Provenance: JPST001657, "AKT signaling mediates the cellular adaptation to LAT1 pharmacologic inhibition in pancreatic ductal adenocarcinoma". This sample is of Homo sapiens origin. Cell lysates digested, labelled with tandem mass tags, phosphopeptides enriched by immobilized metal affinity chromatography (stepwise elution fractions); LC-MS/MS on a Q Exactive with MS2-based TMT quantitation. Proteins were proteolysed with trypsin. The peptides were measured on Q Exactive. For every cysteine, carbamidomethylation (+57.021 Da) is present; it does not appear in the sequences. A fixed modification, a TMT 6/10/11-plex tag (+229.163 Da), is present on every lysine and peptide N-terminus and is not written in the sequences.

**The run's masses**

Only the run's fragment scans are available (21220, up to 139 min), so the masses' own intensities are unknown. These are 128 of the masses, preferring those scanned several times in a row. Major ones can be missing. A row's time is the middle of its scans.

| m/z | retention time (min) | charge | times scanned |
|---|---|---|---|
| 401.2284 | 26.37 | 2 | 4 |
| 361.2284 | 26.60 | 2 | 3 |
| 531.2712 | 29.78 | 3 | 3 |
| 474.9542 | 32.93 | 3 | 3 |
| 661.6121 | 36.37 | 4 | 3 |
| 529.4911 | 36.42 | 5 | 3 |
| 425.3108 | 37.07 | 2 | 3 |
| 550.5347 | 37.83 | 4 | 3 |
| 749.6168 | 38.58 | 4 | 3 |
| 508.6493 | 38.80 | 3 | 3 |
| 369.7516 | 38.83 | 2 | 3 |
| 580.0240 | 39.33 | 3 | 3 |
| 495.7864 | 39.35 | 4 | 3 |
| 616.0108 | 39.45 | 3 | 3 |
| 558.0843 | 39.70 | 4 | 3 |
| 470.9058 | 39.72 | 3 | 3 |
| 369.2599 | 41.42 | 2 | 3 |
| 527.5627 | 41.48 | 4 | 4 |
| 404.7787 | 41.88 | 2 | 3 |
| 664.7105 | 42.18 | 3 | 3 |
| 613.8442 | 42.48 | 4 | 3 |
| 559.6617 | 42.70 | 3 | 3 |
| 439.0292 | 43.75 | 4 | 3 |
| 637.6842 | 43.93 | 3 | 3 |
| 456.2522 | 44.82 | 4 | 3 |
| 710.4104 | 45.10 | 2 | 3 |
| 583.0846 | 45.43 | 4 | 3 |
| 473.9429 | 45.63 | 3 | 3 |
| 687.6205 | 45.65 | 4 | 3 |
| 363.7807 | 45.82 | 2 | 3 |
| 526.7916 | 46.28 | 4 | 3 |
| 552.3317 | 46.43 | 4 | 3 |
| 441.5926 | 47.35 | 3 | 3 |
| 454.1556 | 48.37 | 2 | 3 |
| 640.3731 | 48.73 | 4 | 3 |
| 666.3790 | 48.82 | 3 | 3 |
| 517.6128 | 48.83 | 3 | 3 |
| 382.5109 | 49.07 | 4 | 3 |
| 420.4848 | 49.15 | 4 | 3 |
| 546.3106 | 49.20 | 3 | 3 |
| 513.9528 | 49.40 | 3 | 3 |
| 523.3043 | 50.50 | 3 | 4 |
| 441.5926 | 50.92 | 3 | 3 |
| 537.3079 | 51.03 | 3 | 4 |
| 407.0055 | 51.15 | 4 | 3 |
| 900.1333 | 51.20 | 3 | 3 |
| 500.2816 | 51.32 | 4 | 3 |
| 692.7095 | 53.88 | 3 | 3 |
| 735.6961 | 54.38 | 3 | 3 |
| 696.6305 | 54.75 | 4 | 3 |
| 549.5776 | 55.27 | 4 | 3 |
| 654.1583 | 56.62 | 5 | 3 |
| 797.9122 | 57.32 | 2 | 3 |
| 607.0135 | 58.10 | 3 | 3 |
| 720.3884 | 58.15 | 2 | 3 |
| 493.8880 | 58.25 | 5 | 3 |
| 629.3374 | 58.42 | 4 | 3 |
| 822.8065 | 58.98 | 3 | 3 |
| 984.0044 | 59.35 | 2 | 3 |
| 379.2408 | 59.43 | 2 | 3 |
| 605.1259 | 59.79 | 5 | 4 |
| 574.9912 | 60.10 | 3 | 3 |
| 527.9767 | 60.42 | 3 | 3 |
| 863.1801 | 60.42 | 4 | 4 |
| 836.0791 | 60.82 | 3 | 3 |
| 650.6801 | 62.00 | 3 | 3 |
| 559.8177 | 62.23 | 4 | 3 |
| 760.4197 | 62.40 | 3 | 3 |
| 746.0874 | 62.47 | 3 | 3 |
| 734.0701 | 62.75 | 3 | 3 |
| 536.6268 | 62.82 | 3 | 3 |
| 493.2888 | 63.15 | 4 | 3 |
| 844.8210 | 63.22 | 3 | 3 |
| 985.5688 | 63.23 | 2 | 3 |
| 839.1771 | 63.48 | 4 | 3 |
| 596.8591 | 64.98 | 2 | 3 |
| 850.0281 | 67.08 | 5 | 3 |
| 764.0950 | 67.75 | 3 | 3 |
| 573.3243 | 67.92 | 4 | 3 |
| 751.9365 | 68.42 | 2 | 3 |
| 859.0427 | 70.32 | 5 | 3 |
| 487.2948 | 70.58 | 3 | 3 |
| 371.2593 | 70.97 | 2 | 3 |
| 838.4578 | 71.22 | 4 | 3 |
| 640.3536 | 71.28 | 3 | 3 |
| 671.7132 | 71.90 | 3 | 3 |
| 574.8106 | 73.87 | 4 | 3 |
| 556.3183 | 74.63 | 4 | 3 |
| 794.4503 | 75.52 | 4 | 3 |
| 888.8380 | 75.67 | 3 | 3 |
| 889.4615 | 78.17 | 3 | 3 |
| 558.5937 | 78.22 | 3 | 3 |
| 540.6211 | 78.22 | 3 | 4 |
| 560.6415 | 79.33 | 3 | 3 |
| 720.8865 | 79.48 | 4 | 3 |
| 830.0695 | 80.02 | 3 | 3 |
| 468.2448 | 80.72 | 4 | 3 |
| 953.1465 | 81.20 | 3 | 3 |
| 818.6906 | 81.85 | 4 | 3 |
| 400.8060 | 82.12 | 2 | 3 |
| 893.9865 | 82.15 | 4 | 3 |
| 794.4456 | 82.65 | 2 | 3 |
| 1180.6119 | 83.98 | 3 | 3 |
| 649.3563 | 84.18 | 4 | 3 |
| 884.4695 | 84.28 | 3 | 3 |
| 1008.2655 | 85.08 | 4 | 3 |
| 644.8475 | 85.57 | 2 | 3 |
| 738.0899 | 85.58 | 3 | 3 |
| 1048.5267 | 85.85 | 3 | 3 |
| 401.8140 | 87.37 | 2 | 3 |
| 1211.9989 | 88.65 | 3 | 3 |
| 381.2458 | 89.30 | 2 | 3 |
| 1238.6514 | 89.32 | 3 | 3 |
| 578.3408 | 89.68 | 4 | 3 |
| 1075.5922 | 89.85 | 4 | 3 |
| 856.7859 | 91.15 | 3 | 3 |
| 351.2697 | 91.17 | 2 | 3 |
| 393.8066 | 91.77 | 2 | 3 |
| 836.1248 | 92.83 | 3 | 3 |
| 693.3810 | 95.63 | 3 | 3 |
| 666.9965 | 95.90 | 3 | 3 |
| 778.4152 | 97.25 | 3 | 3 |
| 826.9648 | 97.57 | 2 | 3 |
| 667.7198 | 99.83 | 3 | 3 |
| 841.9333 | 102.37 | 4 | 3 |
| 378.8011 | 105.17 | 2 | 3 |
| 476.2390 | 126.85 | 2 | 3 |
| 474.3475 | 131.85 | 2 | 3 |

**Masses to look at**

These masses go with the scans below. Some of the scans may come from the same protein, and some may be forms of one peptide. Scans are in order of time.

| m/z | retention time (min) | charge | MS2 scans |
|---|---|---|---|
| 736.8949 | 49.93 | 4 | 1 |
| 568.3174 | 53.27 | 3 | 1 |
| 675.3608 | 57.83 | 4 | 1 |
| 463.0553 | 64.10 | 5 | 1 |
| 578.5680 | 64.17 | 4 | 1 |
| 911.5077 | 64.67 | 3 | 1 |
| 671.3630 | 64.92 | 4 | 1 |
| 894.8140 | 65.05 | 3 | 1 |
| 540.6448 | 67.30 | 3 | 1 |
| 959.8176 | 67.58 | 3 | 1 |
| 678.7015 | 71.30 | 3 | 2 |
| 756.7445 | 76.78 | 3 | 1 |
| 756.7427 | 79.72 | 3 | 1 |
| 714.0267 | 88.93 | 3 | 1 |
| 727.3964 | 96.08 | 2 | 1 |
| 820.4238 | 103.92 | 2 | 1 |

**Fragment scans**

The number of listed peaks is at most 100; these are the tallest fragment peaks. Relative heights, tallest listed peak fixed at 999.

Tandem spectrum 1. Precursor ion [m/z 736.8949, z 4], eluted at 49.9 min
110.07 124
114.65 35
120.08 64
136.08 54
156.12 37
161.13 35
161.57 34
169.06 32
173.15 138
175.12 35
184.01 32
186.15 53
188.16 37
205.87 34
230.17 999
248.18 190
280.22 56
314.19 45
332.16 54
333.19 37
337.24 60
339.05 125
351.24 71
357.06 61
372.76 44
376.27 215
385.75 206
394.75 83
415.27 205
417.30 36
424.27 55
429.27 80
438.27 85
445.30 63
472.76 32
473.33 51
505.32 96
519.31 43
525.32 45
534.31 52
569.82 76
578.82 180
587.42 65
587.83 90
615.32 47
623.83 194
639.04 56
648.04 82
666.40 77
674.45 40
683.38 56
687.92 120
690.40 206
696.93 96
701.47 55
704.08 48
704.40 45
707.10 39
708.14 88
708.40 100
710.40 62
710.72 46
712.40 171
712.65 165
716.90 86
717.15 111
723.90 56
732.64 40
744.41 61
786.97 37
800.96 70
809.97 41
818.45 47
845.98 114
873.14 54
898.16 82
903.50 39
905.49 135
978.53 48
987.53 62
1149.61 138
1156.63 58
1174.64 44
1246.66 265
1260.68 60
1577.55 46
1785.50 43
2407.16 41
Hits:
- KNSS[Phospho]PSDSKPPFSQGQEK (prob. 70%)
- KNS[Phospho]SPSDSKPPFSQGQEK (prob. 25%)
Protein: Ubiquitin carboxyl-terminal hydrolase 54 (USP54, Q70EL1)
Annotated peaks, assuming the first: y1 (376.27), y2 (505.32), y4 (690.40), y5 (818.45), y6 (905.49), y8 (1149.61), y9 (1246.66), y9²⁺ (623.83), y11²⁺ (845.98), y12²⁺ (903.50), b1 (587.42), b2 (701.47), b2²⁺ (351.24), b3²⁺ (394.75), y9-NH3²⁺ (615.32), b3-H2O²⁺ (385.75), b4-H3PO4²⁺ (429.27), b7-H3PO4 (1156.63), b7-H3PO4²⁺ (578.82), b9-H3PO4²⁺ (800.96), p-H3PO4⁴⁺ (712.40), p-NH3⁴⁺ (732.64), internal PFS (332.16), internal PSDSK (744.41), imm(F) (120.08), whole tag (230.17), p-H3PO4⁴⁺+i (712.65)

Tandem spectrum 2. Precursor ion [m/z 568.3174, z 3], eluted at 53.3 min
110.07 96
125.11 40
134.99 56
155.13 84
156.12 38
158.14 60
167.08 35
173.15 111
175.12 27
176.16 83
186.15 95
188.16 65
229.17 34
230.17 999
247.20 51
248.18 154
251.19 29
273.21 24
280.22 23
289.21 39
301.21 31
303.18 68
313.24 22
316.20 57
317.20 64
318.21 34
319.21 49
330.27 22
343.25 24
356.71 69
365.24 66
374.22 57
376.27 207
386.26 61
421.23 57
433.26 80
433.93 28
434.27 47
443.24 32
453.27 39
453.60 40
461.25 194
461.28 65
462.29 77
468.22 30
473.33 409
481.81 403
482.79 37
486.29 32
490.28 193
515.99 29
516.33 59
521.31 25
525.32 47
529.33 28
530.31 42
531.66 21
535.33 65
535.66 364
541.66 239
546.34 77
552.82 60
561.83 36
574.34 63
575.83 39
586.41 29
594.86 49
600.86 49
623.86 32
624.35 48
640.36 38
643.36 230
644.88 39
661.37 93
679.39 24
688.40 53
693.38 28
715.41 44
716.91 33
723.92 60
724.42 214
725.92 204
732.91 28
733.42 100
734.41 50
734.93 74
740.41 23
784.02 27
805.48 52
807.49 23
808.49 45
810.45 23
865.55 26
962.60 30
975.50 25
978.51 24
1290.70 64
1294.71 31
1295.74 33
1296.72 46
Hits: no peptide assigned

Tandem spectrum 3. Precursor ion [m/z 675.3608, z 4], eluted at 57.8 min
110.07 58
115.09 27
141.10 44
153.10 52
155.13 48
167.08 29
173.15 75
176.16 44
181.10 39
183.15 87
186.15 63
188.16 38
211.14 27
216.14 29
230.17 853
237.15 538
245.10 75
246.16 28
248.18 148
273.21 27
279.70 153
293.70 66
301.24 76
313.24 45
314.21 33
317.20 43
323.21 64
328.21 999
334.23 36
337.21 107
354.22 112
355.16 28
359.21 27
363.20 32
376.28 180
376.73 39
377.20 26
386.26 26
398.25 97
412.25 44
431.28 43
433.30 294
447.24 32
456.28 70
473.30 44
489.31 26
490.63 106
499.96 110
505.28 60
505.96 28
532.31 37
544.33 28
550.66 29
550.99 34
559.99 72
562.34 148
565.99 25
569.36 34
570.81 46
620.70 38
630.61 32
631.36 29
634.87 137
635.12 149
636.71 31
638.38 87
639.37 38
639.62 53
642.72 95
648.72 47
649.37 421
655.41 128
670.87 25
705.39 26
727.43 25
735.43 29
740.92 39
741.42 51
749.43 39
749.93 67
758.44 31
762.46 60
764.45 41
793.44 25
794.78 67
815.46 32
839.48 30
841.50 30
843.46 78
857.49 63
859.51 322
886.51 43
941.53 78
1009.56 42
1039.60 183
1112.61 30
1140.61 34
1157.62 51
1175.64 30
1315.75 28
Hits:
- SRLS[Phospho]PAGEMKPM[Oxidation]PLSEGK (prob. 99%)
Protein: Bcl-2-like protein 13 (BCL2L13, Q9BXK5)
Annotated peaks: y1 (376.28), y2 (433.30), y3 (562.34), y4 (649.37), y5 (762.46), y6 (859.51), b1 (317.20), b2 (473.30), b2²⁺ (237.15), b3²⁺ (293.70), b4²⁺ (377.20), y3-H2O (544.33), y4-H2O (631.36), y6-H2O (841.50), y8-CH4SO (1039.60), b2-NH3 (456.28), b3-NH3 (569.36), b4-H3PO4 (655.41), b4-H3PO4²⁺ (328.21), b5-H3PO4²⁺ (376.73), b6-H3PO4²⁺ (412.25), b8-H3PO4 (1009.56), b8-H3PO4²⁺ (505.28), b9-H3PO4 (1140.61), b9-H3PO4²⁺ (570.81), b10-H3PO4²⁺ (749.43), internal PL-CO (183.15), internal PL (211.14), internal PM[Oxidation] (245.10), internal PAGE (355.16), internal MK (489.31), internal PAGEMK (843.46), whole tag (230.17), b10-H3PO4²⁺+i (749.93)

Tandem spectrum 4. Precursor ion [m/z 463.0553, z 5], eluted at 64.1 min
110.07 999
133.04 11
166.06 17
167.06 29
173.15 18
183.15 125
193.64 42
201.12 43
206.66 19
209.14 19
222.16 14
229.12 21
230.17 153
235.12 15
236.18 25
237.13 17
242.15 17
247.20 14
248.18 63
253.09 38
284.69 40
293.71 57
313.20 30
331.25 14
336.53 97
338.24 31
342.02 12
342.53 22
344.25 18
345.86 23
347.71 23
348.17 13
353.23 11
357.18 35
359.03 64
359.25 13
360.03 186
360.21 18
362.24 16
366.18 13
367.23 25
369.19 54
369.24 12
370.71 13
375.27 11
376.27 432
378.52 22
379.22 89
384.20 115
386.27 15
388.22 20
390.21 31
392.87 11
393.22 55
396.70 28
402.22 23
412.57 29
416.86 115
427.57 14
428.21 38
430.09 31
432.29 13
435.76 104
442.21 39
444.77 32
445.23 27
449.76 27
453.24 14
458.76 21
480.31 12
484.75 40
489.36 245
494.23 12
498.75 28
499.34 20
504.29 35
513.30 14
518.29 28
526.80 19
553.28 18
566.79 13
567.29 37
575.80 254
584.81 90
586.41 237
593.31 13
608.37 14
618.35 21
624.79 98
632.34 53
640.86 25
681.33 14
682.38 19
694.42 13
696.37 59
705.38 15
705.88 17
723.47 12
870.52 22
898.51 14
Hits:
- RIS[Phospho]GCLHDIQVHPIK (prob. 99%)
Protein: Kinesin-like protein KIF14 (KIF14, Q15058)
Annotated peaks: y1 (376.27), y2 (489.36), y3 (586.41), y3²⁺ (293.71), y4 (723.47), y4²⁺ (362.24), b1 (386.27), b1²⁺ (193.64), b5²⁺ (442.21), b6²⁺ (498.75), b7³⁺ (378.52), b8²⁺ (624.79), b8³⁺ (416.86), b9²⁺ (681.33), y1-NH3 (359.25), b3-H3PO4²⁺ (284.69), b4-H3PO4²⁺ (313.20), b5-H3PO4²⁺ (393.22), b6-H3PO4 (898.51), b6-H3PO4²⁺ (449.76), b7-H3PO4²⁺ (518.29), b8-H3PO4²⁺ (575.80), b9-H3PO4²⁺ (632.34), b10-H3PO4²⁺ (696.37), internal DI-CO (201.12), internal VH-CO (209.14), internal DI (229.12), internal HP (235.12), internal VH (237.13), internal IQ (242.15), internal HD (253.09), internal DIQ (357.18), internal LHD (366.18), internal HDIQ (494.23), imm(H) (110.07), imm(C(cam)) (133.04), whole tag (230.17)

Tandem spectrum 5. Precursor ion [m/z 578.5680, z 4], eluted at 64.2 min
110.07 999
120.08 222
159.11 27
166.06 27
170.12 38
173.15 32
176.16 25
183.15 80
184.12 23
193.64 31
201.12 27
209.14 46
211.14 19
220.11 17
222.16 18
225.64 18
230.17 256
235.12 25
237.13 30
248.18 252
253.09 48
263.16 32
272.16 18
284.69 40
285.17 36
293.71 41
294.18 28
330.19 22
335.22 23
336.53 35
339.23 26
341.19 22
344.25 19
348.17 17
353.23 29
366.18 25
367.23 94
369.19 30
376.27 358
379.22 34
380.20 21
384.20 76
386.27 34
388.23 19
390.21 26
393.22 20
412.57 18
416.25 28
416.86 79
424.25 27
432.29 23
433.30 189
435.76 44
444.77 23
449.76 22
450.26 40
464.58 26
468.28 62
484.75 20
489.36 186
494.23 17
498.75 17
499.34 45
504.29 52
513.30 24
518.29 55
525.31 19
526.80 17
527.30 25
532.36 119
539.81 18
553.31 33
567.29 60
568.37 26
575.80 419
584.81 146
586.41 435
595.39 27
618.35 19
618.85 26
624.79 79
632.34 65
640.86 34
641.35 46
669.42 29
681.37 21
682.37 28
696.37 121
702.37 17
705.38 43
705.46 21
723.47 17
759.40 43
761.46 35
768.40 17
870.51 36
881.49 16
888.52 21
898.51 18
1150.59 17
Same neutral mass as scan 4, at another charge and at about the same time. The peaks in common include scan 4's b6²⁺, b8²⁺, b8³⁺, y1, y2, y3, y3²⁺ and y4.
Hits:
- RIS[Phospho]GCLHDIQVHPIK (prob. 99%)
Protein: Kinesin-like protein KIF14 (KIF14, Q15058)
Annotated peaks: y1 (376.27), y2 (489.36), y3 (586.41), y3²⁺ (293.71), y4 (723.47), b1 (386.27), b1²⁺ (193.64), b6²⁺ (498.75), b8²⁺ (624.79), b8³⁺ (416.86), y4-H2O (705.46), b3-H3PO4 (568.37), b3-H3PO4²⁺ (284.69), b5-H3PO4²⁺ (393.22), b6-H3PO4 (898.51), b6-H3PO4²⁺ (449.76), b7-H3PO4²⁺ (518.29), b8-H3PO4 (1150.59), b8-H3PO4²⁺ (575.80), b9-H3PO4²⁺ (632.34), b10-H3PO4²⁺ (696.37), internal PI-CO (183.15), internal VH-CO (209.14), internal PI (211.14), internal HP (235.12), internal VH (237.13), internal HD (253.09), internal LHD (366.18), internal HDIQ (494.23), imm(H) (110.07), whole tag (230.17)

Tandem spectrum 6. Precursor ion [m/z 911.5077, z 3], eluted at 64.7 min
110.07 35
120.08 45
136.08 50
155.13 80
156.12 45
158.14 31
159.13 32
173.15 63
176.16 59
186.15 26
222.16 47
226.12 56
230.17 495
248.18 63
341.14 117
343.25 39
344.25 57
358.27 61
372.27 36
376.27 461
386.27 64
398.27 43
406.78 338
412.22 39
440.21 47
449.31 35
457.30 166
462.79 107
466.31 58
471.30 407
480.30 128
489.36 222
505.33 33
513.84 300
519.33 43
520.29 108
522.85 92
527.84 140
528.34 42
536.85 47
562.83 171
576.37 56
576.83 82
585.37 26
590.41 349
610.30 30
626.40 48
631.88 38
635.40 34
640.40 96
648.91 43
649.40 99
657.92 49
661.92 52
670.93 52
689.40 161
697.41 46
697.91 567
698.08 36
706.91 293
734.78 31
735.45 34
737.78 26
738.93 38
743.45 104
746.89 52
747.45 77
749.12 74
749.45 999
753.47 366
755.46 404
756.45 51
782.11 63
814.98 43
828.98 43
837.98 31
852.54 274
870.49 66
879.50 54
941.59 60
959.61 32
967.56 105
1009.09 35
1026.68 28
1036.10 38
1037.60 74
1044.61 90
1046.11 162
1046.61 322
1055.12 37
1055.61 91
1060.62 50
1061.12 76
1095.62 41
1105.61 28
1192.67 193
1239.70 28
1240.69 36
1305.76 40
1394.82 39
Hits:
- KPQFLSAAPTEPCIPM[Oxidation]NK (prob. 90%)
Protein: Zinc finger protein 519 (ZNF519, Q8TB69)
Annotated peaks: y1 (376.27), b3²⁺ (406.78), b4 (959.61), b4²⁺ (480.30), b5²⁺ (536.85), b11²⁺ (814.98), b3-NH3²⁺ (398.27), b4-H2O (941.59), b4-H2O²⁺ (471.30), b5-H2O²⁺ (527.84), b5-NH3²⁺ (528.34), imm(F) (120.08), whole tag (230.17)

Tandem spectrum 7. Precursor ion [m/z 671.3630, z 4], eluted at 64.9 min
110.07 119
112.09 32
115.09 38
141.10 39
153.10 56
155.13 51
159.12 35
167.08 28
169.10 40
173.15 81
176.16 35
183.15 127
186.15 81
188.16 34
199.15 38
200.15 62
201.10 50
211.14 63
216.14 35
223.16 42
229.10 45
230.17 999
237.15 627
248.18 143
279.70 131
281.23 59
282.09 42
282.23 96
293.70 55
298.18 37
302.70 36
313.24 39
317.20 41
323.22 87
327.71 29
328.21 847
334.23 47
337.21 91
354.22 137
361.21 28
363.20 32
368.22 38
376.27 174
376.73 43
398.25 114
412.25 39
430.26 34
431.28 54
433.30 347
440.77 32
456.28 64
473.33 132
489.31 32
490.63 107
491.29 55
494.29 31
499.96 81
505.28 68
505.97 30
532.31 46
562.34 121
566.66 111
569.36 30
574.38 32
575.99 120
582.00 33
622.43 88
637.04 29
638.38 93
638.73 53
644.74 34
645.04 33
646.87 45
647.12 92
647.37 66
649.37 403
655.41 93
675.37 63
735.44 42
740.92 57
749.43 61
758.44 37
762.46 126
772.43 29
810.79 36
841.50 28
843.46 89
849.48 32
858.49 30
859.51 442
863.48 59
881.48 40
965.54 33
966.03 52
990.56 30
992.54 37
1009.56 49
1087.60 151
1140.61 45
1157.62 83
Against scan 3, this peptide measures about 15.99 Da lighter. The peaks in common include scan 3's b2²⁺, b3²⁺, y1, y2, y3, y4, y5 and y6.
Hits:
- SRLS[Phospho]PAGEMKPMPLSEGK (prob. 99%)
Protein: Bcl-2-like protein 13 (BCL2L13, Q9BXK5)
Annotated peaks: y1 (376.27), y2 (433.30), y3 (562.34), y4 (649.37), y5 (762.46), y6 (859.51), y6²⁺ (430.26), y7 (990.56), y8 (1087.60), y12²⁺ (881.48), y14²⁺ (965.54), b1 (317.20), b2²⁺ (237.15), b3²⁺ (293.70), y6-H2O (841.50), b2-NH3 (456.28), b3-NH3 (569.36), b4-H3PO4 (655.41), b4-H3PO4²⁺ (328.21), b5-H3PO4²⁺ (376.73), b6-H3PO4²⁺ (412.25), b7-H3PO4²⁺ (440.77), b8-H3PO4 (1009.56), b8-H3PO4²⁺ (505.28), b9-H3PO4 (1140.61), b10-H3PO4²⁺ (749.43), b12-H3PO4²⁺ (863.48), p-H3PO4⁴⁺ (646.87), internal PA-CO (141.10), internal PA (169.10), internal PL-CO (183.15), internal PM-CO (201.10), internal PL (211.14), internal PM (229.10), internal PLS (298.18), internal MK (489.31), internal GEMK (675.37), internal PAGEMK (843.46), imm(R-NH3) (112.09), whole tag (230.17), p-H3PO4⁴⁺+i (647.12), p-H3PO4⁴⁺+2i (647.37), y14²⁺+i (966.03)

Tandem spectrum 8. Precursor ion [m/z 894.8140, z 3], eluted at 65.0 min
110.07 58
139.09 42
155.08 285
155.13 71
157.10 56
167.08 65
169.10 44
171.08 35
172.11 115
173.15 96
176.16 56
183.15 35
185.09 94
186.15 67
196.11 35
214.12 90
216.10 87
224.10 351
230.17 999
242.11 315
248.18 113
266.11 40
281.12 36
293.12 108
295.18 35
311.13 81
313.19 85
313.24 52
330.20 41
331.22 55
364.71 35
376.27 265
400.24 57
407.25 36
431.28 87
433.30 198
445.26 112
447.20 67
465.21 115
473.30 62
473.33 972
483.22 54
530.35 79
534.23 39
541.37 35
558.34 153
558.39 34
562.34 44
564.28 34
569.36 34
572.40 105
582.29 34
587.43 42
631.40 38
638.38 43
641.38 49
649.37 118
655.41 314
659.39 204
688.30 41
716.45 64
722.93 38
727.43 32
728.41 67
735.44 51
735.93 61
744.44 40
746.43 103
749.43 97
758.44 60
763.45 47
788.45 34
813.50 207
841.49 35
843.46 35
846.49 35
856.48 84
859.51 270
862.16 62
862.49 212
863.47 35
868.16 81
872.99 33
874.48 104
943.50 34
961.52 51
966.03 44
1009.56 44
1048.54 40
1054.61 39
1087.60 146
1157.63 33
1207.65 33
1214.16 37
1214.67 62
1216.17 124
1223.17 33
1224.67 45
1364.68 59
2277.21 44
The same neutral mass as scan 7, at another charge and at about the same time. The peaks in common include that scan's y1, y2, y3, y4, y6 and y8.
Hits:
- SRLS[Phospho]PAGEMKPMPLSEGK (prob. 99%)
Protein: Bcl-2-like protein 13 (BCL2L13, Q9BXK5)
Annotated peaks: y1 (376.27), y2 (433.30), y3 (562.34), y4 (649.37), y6 (859.51), y8 (1087.60), y9²⁺ (722.93), y10²⁺ (788.45), b2 (473.30), y5-H2O (744.44), y6-H2O (841.49), b3-NH3 (569.36), b4-H3PO4 (655.41), b8-H3PO4 (1009.56), b10-H3PO4²⁺ (749.43), b12-H3PO4²⁺ (863.47), a3 (558.39), p-H3PO4³⁺ (862.16), whole tag (230.17)

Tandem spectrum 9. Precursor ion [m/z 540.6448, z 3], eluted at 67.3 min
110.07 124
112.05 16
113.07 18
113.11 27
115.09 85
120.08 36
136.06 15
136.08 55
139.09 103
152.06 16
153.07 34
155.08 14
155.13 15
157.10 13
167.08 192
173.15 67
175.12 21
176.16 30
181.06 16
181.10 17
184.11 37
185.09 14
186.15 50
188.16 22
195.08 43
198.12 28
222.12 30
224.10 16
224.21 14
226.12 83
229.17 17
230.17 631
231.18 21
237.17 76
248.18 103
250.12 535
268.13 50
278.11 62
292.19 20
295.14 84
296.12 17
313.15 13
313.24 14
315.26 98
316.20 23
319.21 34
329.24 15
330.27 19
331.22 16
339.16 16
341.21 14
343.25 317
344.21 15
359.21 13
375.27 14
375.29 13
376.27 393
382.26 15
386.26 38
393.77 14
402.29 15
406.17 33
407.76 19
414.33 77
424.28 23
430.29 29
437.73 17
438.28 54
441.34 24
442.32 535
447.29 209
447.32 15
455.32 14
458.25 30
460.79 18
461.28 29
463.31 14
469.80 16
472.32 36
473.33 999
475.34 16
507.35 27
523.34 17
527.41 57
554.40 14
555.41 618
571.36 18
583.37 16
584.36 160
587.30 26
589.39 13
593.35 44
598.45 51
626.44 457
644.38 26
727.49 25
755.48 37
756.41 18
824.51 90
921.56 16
Hits:
- LVLAES[Phospho]PQPK (prob. 99%)
Protein: Protein FAM193A (FAM193A, P78312)
Annotated peaks: y1 (376.27), y2 (473.33), y2²⁺ (237.17), b1 (343.25), b2 (442.32), b3 (555.41), b4 (626.44), b5 (755.48), y2-H2O (455.32), y3-H2O (583.37), y3-NH3 (584.36), y4-NH3²⁺ (341.21), b6-H3PO4 (824.51), b7-H3PO4 (921.56), a1 (315.26), a2 (414.33), a3 (527.41), a4 (598.45), a5 (727.49), internal PQ-CO (198.12), internal PQ (226.12), whole tag (230.17)

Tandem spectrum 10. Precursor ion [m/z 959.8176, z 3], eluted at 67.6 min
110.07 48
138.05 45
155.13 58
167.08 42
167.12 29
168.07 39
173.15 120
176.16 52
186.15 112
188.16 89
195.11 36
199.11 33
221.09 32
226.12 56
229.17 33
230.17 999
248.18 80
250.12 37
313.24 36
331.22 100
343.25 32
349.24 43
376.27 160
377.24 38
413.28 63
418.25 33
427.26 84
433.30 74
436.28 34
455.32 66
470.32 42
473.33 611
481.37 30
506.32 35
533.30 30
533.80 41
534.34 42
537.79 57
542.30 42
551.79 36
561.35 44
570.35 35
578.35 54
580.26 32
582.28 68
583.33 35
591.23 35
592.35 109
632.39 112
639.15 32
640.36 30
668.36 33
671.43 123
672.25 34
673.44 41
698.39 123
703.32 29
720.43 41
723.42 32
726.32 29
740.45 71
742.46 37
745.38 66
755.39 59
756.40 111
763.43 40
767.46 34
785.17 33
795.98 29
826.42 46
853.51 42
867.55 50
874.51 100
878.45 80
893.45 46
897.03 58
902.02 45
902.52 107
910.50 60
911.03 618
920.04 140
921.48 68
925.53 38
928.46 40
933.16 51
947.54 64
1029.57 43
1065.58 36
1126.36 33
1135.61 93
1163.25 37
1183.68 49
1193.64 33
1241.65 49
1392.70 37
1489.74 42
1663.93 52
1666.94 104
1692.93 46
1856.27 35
Hits:
- TPSLRS[Phospho]PDQPPPCPQFMAQGK (prob. 85%)
Protein: Isoform Gamma of Paxillin (PXN, P49023-3)
Annotated peaks: y1 (376.27), y2 (433.30), y3 (561.35), y4 (632.39), y5 (763.43), y6 (910.50), y8 (1135.61), y10 (1392.70), y11 (1489.74), y11²⁺ (745.38), b1 (331.22), b8²⁺ (582.28), b5-NH3 (767.46), b6-H3PO4 (853.51), b6-H3PO4²⁺ (427.26), b8-H3PO4 (1065.58), b8-H3PO4²⁺ (533.30), b9-H3PO4 (1193.64), whole tag (230.17)

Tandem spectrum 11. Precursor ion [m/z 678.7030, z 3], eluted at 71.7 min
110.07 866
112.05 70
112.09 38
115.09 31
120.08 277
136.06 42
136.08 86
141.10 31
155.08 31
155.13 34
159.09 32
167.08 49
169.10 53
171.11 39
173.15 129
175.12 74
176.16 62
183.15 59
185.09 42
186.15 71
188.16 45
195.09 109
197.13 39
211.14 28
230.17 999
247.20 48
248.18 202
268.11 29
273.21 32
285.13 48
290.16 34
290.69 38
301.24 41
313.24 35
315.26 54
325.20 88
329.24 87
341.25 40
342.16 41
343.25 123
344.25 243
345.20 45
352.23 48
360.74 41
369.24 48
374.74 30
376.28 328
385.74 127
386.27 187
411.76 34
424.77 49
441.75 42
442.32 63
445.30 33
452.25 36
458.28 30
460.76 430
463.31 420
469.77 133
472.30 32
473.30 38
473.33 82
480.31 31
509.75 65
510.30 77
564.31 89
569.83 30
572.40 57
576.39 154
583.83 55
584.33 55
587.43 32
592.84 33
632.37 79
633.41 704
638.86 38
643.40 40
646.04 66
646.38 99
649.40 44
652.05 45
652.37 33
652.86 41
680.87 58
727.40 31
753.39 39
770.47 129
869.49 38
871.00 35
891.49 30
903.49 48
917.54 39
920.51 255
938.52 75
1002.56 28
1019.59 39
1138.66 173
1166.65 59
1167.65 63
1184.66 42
Hits:
- RPPS[Phospho]VGDVFHGISK (prob. 99%)
Protein: Protein FAM193A (FAM193A, P78312)
Annotated peaks: y1 (376.28), y2 (463.31), y3 (576.39), y4 (633.41), y5 (770.47), y5²⁺ (385.74), y6 (917.54), b1 (386.27), b3²⁺ (290.69), b7²⁺ (509.75), y2-H2O (445.30), y12-H3PO4²⁺ (727.40), b4-H3PO4 (649.40), b4-H3PO4²⁺ (325.20), b5-H3PO4²⁺ (374.74), b7-H3PO4 (920.51), b7-H3PO4²⁺ (460.76), b8-H3PO4 (1019.59), b8-H3PO4²⁺ (510.30), b9-H3PO4 (1166.65), b9-H3PO4²⁺ (583.83), b11-H3PO4²⁺ (680.87), p-H3PO4³⁺ (646.04), internal GI (171.11), internal HG (195.09), internal FH (285.13), internal FHG (342.16), imm(H) (110.07), imm(R-NH3) (112.09), imm(F) (120.08), whole tag (230.17), b9-H3PO4²⁺+i (584.33), p-H3PO4³⁺+i (646.38), b9-H3PO4+i (1167.65)

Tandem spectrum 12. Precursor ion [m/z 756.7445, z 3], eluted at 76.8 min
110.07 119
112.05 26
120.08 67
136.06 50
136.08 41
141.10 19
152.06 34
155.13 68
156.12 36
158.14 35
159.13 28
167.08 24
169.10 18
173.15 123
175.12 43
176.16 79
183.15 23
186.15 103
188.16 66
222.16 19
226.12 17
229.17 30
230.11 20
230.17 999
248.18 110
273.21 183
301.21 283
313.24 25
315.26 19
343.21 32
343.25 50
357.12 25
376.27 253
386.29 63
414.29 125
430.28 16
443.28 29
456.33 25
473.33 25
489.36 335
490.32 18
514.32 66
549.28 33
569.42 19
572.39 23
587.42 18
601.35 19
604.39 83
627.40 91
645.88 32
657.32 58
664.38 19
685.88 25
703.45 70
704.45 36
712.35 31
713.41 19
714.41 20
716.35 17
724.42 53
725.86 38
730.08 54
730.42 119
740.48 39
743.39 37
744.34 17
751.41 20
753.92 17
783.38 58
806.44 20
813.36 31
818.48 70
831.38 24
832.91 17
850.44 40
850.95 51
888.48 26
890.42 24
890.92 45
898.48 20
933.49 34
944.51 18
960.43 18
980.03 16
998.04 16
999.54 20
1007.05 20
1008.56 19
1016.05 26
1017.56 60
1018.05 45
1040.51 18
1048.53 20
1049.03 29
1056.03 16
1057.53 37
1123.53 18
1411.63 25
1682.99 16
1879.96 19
Hits:
- AIY[Phospho]SSFKDDVDLK (prob. 99%)
Protein: Kin of IRRE-like protein 1 (KIRREL1, Q96J84)
Annotated peaks: y1 (376.27), y2 (489.36), y3 (604.39), y4 (703.45), y5 (818.48), y6 (933.49), y7²⁺ (645.88), y10²⁺ (806.44), b1 (301.21), b2 (414.29), b3 (657.32), b4 (744.34), b5 (831.38), b8²⁺ (725.86), b9²⁺ (783.38), b10²⁺ (832.91), b11²⁺ (890.42), y9-H2O²⁺ (753.92), b5-H2O (813.36), b6-H2O (960.43), a1 (273.21), a2 (386.29), a4 (716.35), imm(F) (120.08), imm(Y) (136.08), whole tag (230.17), b11²⁺+i (890.92)

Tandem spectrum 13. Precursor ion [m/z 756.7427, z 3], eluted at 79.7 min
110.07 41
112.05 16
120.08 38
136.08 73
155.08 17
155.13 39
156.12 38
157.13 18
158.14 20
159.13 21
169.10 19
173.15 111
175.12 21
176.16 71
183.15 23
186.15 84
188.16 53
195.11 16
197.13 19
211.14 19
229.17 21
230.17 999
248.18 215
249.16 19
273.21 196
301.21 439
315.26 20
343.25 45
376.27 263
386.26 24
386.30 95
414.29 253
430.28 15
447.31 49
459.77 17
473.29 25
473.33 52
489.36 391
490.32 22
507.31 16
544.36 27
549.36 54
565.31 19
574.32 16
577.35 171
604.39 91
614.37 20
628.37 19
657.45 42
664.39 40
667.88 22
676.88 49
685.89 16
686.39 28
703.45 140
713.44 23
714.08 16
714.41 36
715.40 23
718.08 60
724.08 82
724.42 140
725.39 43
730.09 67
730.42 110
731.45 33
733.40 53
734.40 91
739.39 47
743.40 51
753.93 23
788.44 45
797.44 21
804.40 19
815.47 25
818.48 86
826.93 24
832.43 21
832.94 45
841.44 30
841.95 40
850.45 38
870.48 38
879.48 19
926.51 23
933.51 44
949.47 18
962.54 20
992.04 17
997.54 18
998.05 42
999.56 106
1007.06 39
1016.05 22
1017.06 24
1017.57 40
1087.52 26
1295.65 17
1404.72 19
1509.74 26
The same precursor as scan 12, but 3 min later. A modification may sit on another residue here, which would move the fragments between the two sites. The peaks in common include scan 12's b1, b2, y1, y2, y3, y4, y5 and y6.
Hits:
- AIYSS[Phospho]FKDDVDLK (prob. 99%)
Protein: Kin of IRRE-like protein 1 (KIRREL1, Q96J84)
Annotated peaks: y1 (376.27), y2 (489.36), y3 (604.39), y4 (703.45), y5 (818.48), y6 (933.51), b1 (301.21), b2 (414.29), b3 (577.35), b4 (664.39), y9-H3PO4²⁺ (753.93), y10-H3PO4²⁺ (797.44), b5-H3PO4 (733.40), b8-H3PO4²⁺ (676.88), b9-H3PO4²⁺ (734.40), b11-H3PO4²⁺ (841.44), a1 (273.21), a2 (386.30), a3 (549.36), p-H3PO4³⁺ (724.08), internal KD (473.29), imm(F) (120.08), imm(Y) (136.08), whole tag (230.17), p-H3PO4³⁺+i (724.42), b11-H3PO4²⁺+i (841.95)

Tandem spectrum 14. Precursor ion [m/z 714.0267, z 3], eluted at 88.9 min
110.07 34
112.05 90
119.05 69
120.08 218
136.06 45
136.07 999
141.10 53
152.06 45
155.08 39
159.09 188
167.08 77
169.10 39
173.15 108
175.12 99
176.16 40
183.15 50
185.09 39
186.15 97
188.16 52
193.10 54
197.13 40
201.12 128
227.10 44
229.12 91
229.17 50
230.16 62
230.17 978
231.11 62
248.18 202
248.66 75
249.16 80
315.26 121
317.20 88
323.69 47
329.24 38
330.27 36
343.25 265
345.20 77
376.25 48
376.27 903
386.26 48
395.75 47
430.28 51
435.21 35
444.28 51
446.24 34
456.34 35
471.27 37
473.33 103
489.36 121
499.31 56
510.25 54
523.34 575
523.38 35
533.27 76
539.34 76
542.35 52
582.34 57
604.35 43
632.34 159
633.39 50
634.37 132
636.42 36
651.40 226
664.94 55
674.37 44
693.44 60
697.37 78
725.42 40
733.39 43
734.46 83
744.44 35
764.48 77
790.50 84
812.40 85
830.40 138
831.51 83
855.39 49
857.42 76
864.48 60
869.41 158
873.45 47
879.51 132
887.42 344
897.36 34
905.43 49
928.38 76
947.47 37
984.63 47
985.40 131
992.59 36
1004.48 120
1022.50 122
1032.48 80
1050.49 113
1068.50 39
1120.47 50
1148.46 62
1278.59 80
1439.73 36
Hits:
- LSS[Phospho]TDDGYIDLQFK (prob. 65%)
- LSST[Phospho]DDGYIDLQFK (prob. 30%)
Protein: Transmembrane protein 230 (TMEM230, Q96A57)
Annotated peaks, assuming the first: y1 (376.27), y2 (523.34), y3 (651.40), y4 (764.48), y5 (879.51), y6 (992.59), b1 (343.25), b2 (430.28), b6 (928.38), b7 (985.40), b8 (1148.46), y3-H2O (633.39), y3-NH3 (634.37), b3-H3PO4 (499.31), b6-H3PO4 (830.40), b7-H3PO4 (887.42), b8-H3PO4 (1050.49), b10-H3PO4 (1278.59), a1 (315.26), a8 (1120.47), internal ID-CO (201.12), internal ID (229.12), imm(F) (120.08), imm(Y) (136.07), whole tag (230.17)

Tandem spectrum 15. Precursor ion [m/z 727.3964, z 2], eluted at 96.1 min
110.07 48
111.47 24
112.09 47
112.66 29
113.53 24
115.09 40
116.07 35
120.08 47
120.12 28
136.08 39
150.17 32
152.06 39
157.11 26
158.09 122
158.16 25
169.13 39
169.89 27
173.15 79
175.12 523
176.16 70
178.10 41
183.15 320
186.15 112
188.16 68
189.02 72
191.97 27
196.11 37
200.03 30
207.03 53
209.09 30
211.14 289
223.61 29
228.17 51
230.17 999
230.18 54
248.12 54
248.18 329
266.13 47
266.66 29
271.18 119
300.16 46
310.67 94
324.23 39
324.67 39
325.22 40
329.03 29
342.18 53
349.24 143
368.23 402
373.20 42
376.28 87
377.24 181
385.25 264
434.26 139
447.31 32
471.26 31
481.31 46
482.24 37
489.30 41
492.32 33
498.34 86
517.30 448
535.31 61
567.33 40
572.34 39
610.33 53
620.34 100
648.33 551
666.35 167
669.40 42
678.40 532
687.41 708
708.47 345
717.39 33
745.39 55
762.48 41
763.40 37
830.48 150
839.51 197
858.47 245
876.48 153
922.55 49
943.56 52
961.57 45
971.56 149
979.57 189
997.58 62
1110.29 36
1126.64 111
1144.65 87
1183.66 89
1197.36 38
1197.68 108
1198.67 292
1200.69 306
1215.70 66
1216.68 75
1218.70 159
Hits:
- FGT[Phospho]MPLLPIR (prob. 99%)
Protein: Arf-GAP with Rho-GAP domain, ANK repeat and PH domain-containing protein 3 (ARAP3, Q8WWN8)
Annotated peaks: y1 (175.12), y3 (385.25), y4 (498.34), y6 (708.47), y7 (839.51), b1 (377.24), b2 (434.26), y1-H2O (157.11), y1-NH3 (158.09), y2-NH3 (271.18), y3-NH3 (368.23), y4-NH3 (481.31), y8-H3PO4 (922.55), y9-H3PO4 (979.57), b3-H3PO4 (517.30), b4-H3PO4 (648.33), b5-H3PO4 (745.39), b6-H3PO4 (858.47), b7-H3PO4 (971.56), a1 (349.24), p-H3PO4²⁺ (678.40), internal PL-CO (183.15), internal PL (211.14), internal PLL (324.23), internal MPL (342.18), imm(R-NH3) (112.09), imm(F) (120.08), whole tag (230.17)

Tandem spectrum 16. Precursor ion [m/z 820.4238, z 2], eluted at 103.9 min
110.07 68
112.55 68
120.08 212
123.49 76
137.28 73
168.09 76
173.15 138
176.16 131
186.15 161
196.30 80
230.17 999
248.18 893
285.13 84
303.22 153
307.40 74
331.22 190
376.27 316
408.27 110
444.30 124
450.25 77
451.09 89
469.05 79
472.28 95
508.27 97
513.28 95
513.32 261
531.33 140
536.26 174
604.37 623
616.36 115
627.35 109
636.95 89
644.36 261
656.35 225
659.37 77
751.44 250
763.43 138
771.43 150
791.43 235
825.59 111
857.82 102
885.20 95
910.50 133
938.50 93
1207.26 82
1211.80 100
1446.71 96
Hits:
- TLS[Phospho]MFFPMK (prob. 99%)
Protein: Arf-GAP with Rho-GAP domain, ANK repeat and PH domain-containing protein 3 (ARAP3, Q8WWN8)
Annotated peaks: y1 (376.27), y3 (604.37), y4 (751.44), b1 (331.22), b2 (444.30), b3-H3PO4 (513.32), b4-H3PO4 (644.36), b5-H3PO4 (791.43), b6-H3PO4 (938.50), a1 (303.22), p-H3PO4²⁺ (771.43), imm(F) (120.08), whole tag (230.17)

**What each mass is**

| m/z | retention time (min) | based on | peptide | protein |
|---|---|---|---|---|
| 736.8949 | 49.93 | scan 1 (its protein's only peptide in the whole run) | KNSS[Phospho]PSDSKPPFSQGQEK (site uncertain) | USP54 (rests on one peptide) |
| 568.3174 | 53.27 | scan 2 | unlabelled | - |
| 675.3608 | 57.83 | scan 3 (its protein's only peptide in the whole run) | SRLS[Phospho]PAGEMKPM[Oxidation]PLSEGK | BCL2L13 (rests on one peptide) |
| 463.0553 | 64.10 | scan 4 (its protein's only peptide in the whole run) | RIS[Phospho]GCLHDIQVHPIK | KIF14 (rests on one peptide) |
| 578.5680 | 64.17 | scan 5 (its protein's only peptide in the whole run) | RIS[Phospho]GCLHDIQVHPIK | KIF14 (rests on one peptide) |
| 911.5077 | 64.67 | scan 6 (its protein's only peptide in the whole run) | KPQFLSAAPTEPCIPM[Oxidation]NK | ZNF519 (rests on one peptide) |
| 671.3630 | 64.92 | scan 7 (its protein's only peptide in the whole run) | SRLS[Phospho]PAGEMKPMPLSEGK | BCL2L13 (rests on one peptide) |
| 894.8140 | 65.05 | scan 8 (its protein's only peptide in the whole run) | SRLS[Phospho]PAGEMKPMPLSEGK | BCL2L13 (rests on one peptide) |
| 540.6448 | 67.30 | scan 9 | LVLAES[Phospho]PQPK | FAM193A |
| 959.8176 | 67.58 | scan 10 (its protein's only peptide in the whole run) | TPSLRS[Phospho]PDQPPPCPQFMAQGK | PXN (rests on one peptide) |
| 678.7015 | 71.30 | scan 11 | RPPS[Phospho]VGDVFHGISK | FAM193A |
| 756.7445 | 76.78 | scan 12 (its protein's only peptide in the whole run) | AIY[Phospho]SSFKDDVDLK | KIRREL1 (rests on one peptide) |
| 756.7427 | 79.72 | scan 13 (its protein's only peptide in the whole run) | AIYSS[Phospho]FKDDVDLK | KIRREL1 (rests on one peptide) |
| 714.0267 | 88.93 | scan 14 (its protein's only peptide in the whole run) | LSS[Phospho]TDDGYIDLQFK (site uncertain) | TMEM230 (rests on one peptide) |
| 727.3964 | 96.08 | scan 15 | FGT[Phospho]MPLLPIR | ARAP3 |
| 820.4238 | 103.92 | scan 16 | TLS[Phospho]MFFPMK | ARAP3 |

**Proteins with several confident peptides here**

- Scans 9 and 11: 2 peptides of Protein FAM193A (FAM193A, P78312). These scans cover residues 639-652 and 1139-1148 of its 1265 residues.
- Scans 15 and 16: 2 peptides of Arf-GAP with Rho-GAP domain, ANK repeat and PH domain-containing protein 3 (ARAP3, Q8WWN8). These scans cover residues 1346-1355 and 1378-1386 of its 1544 residues.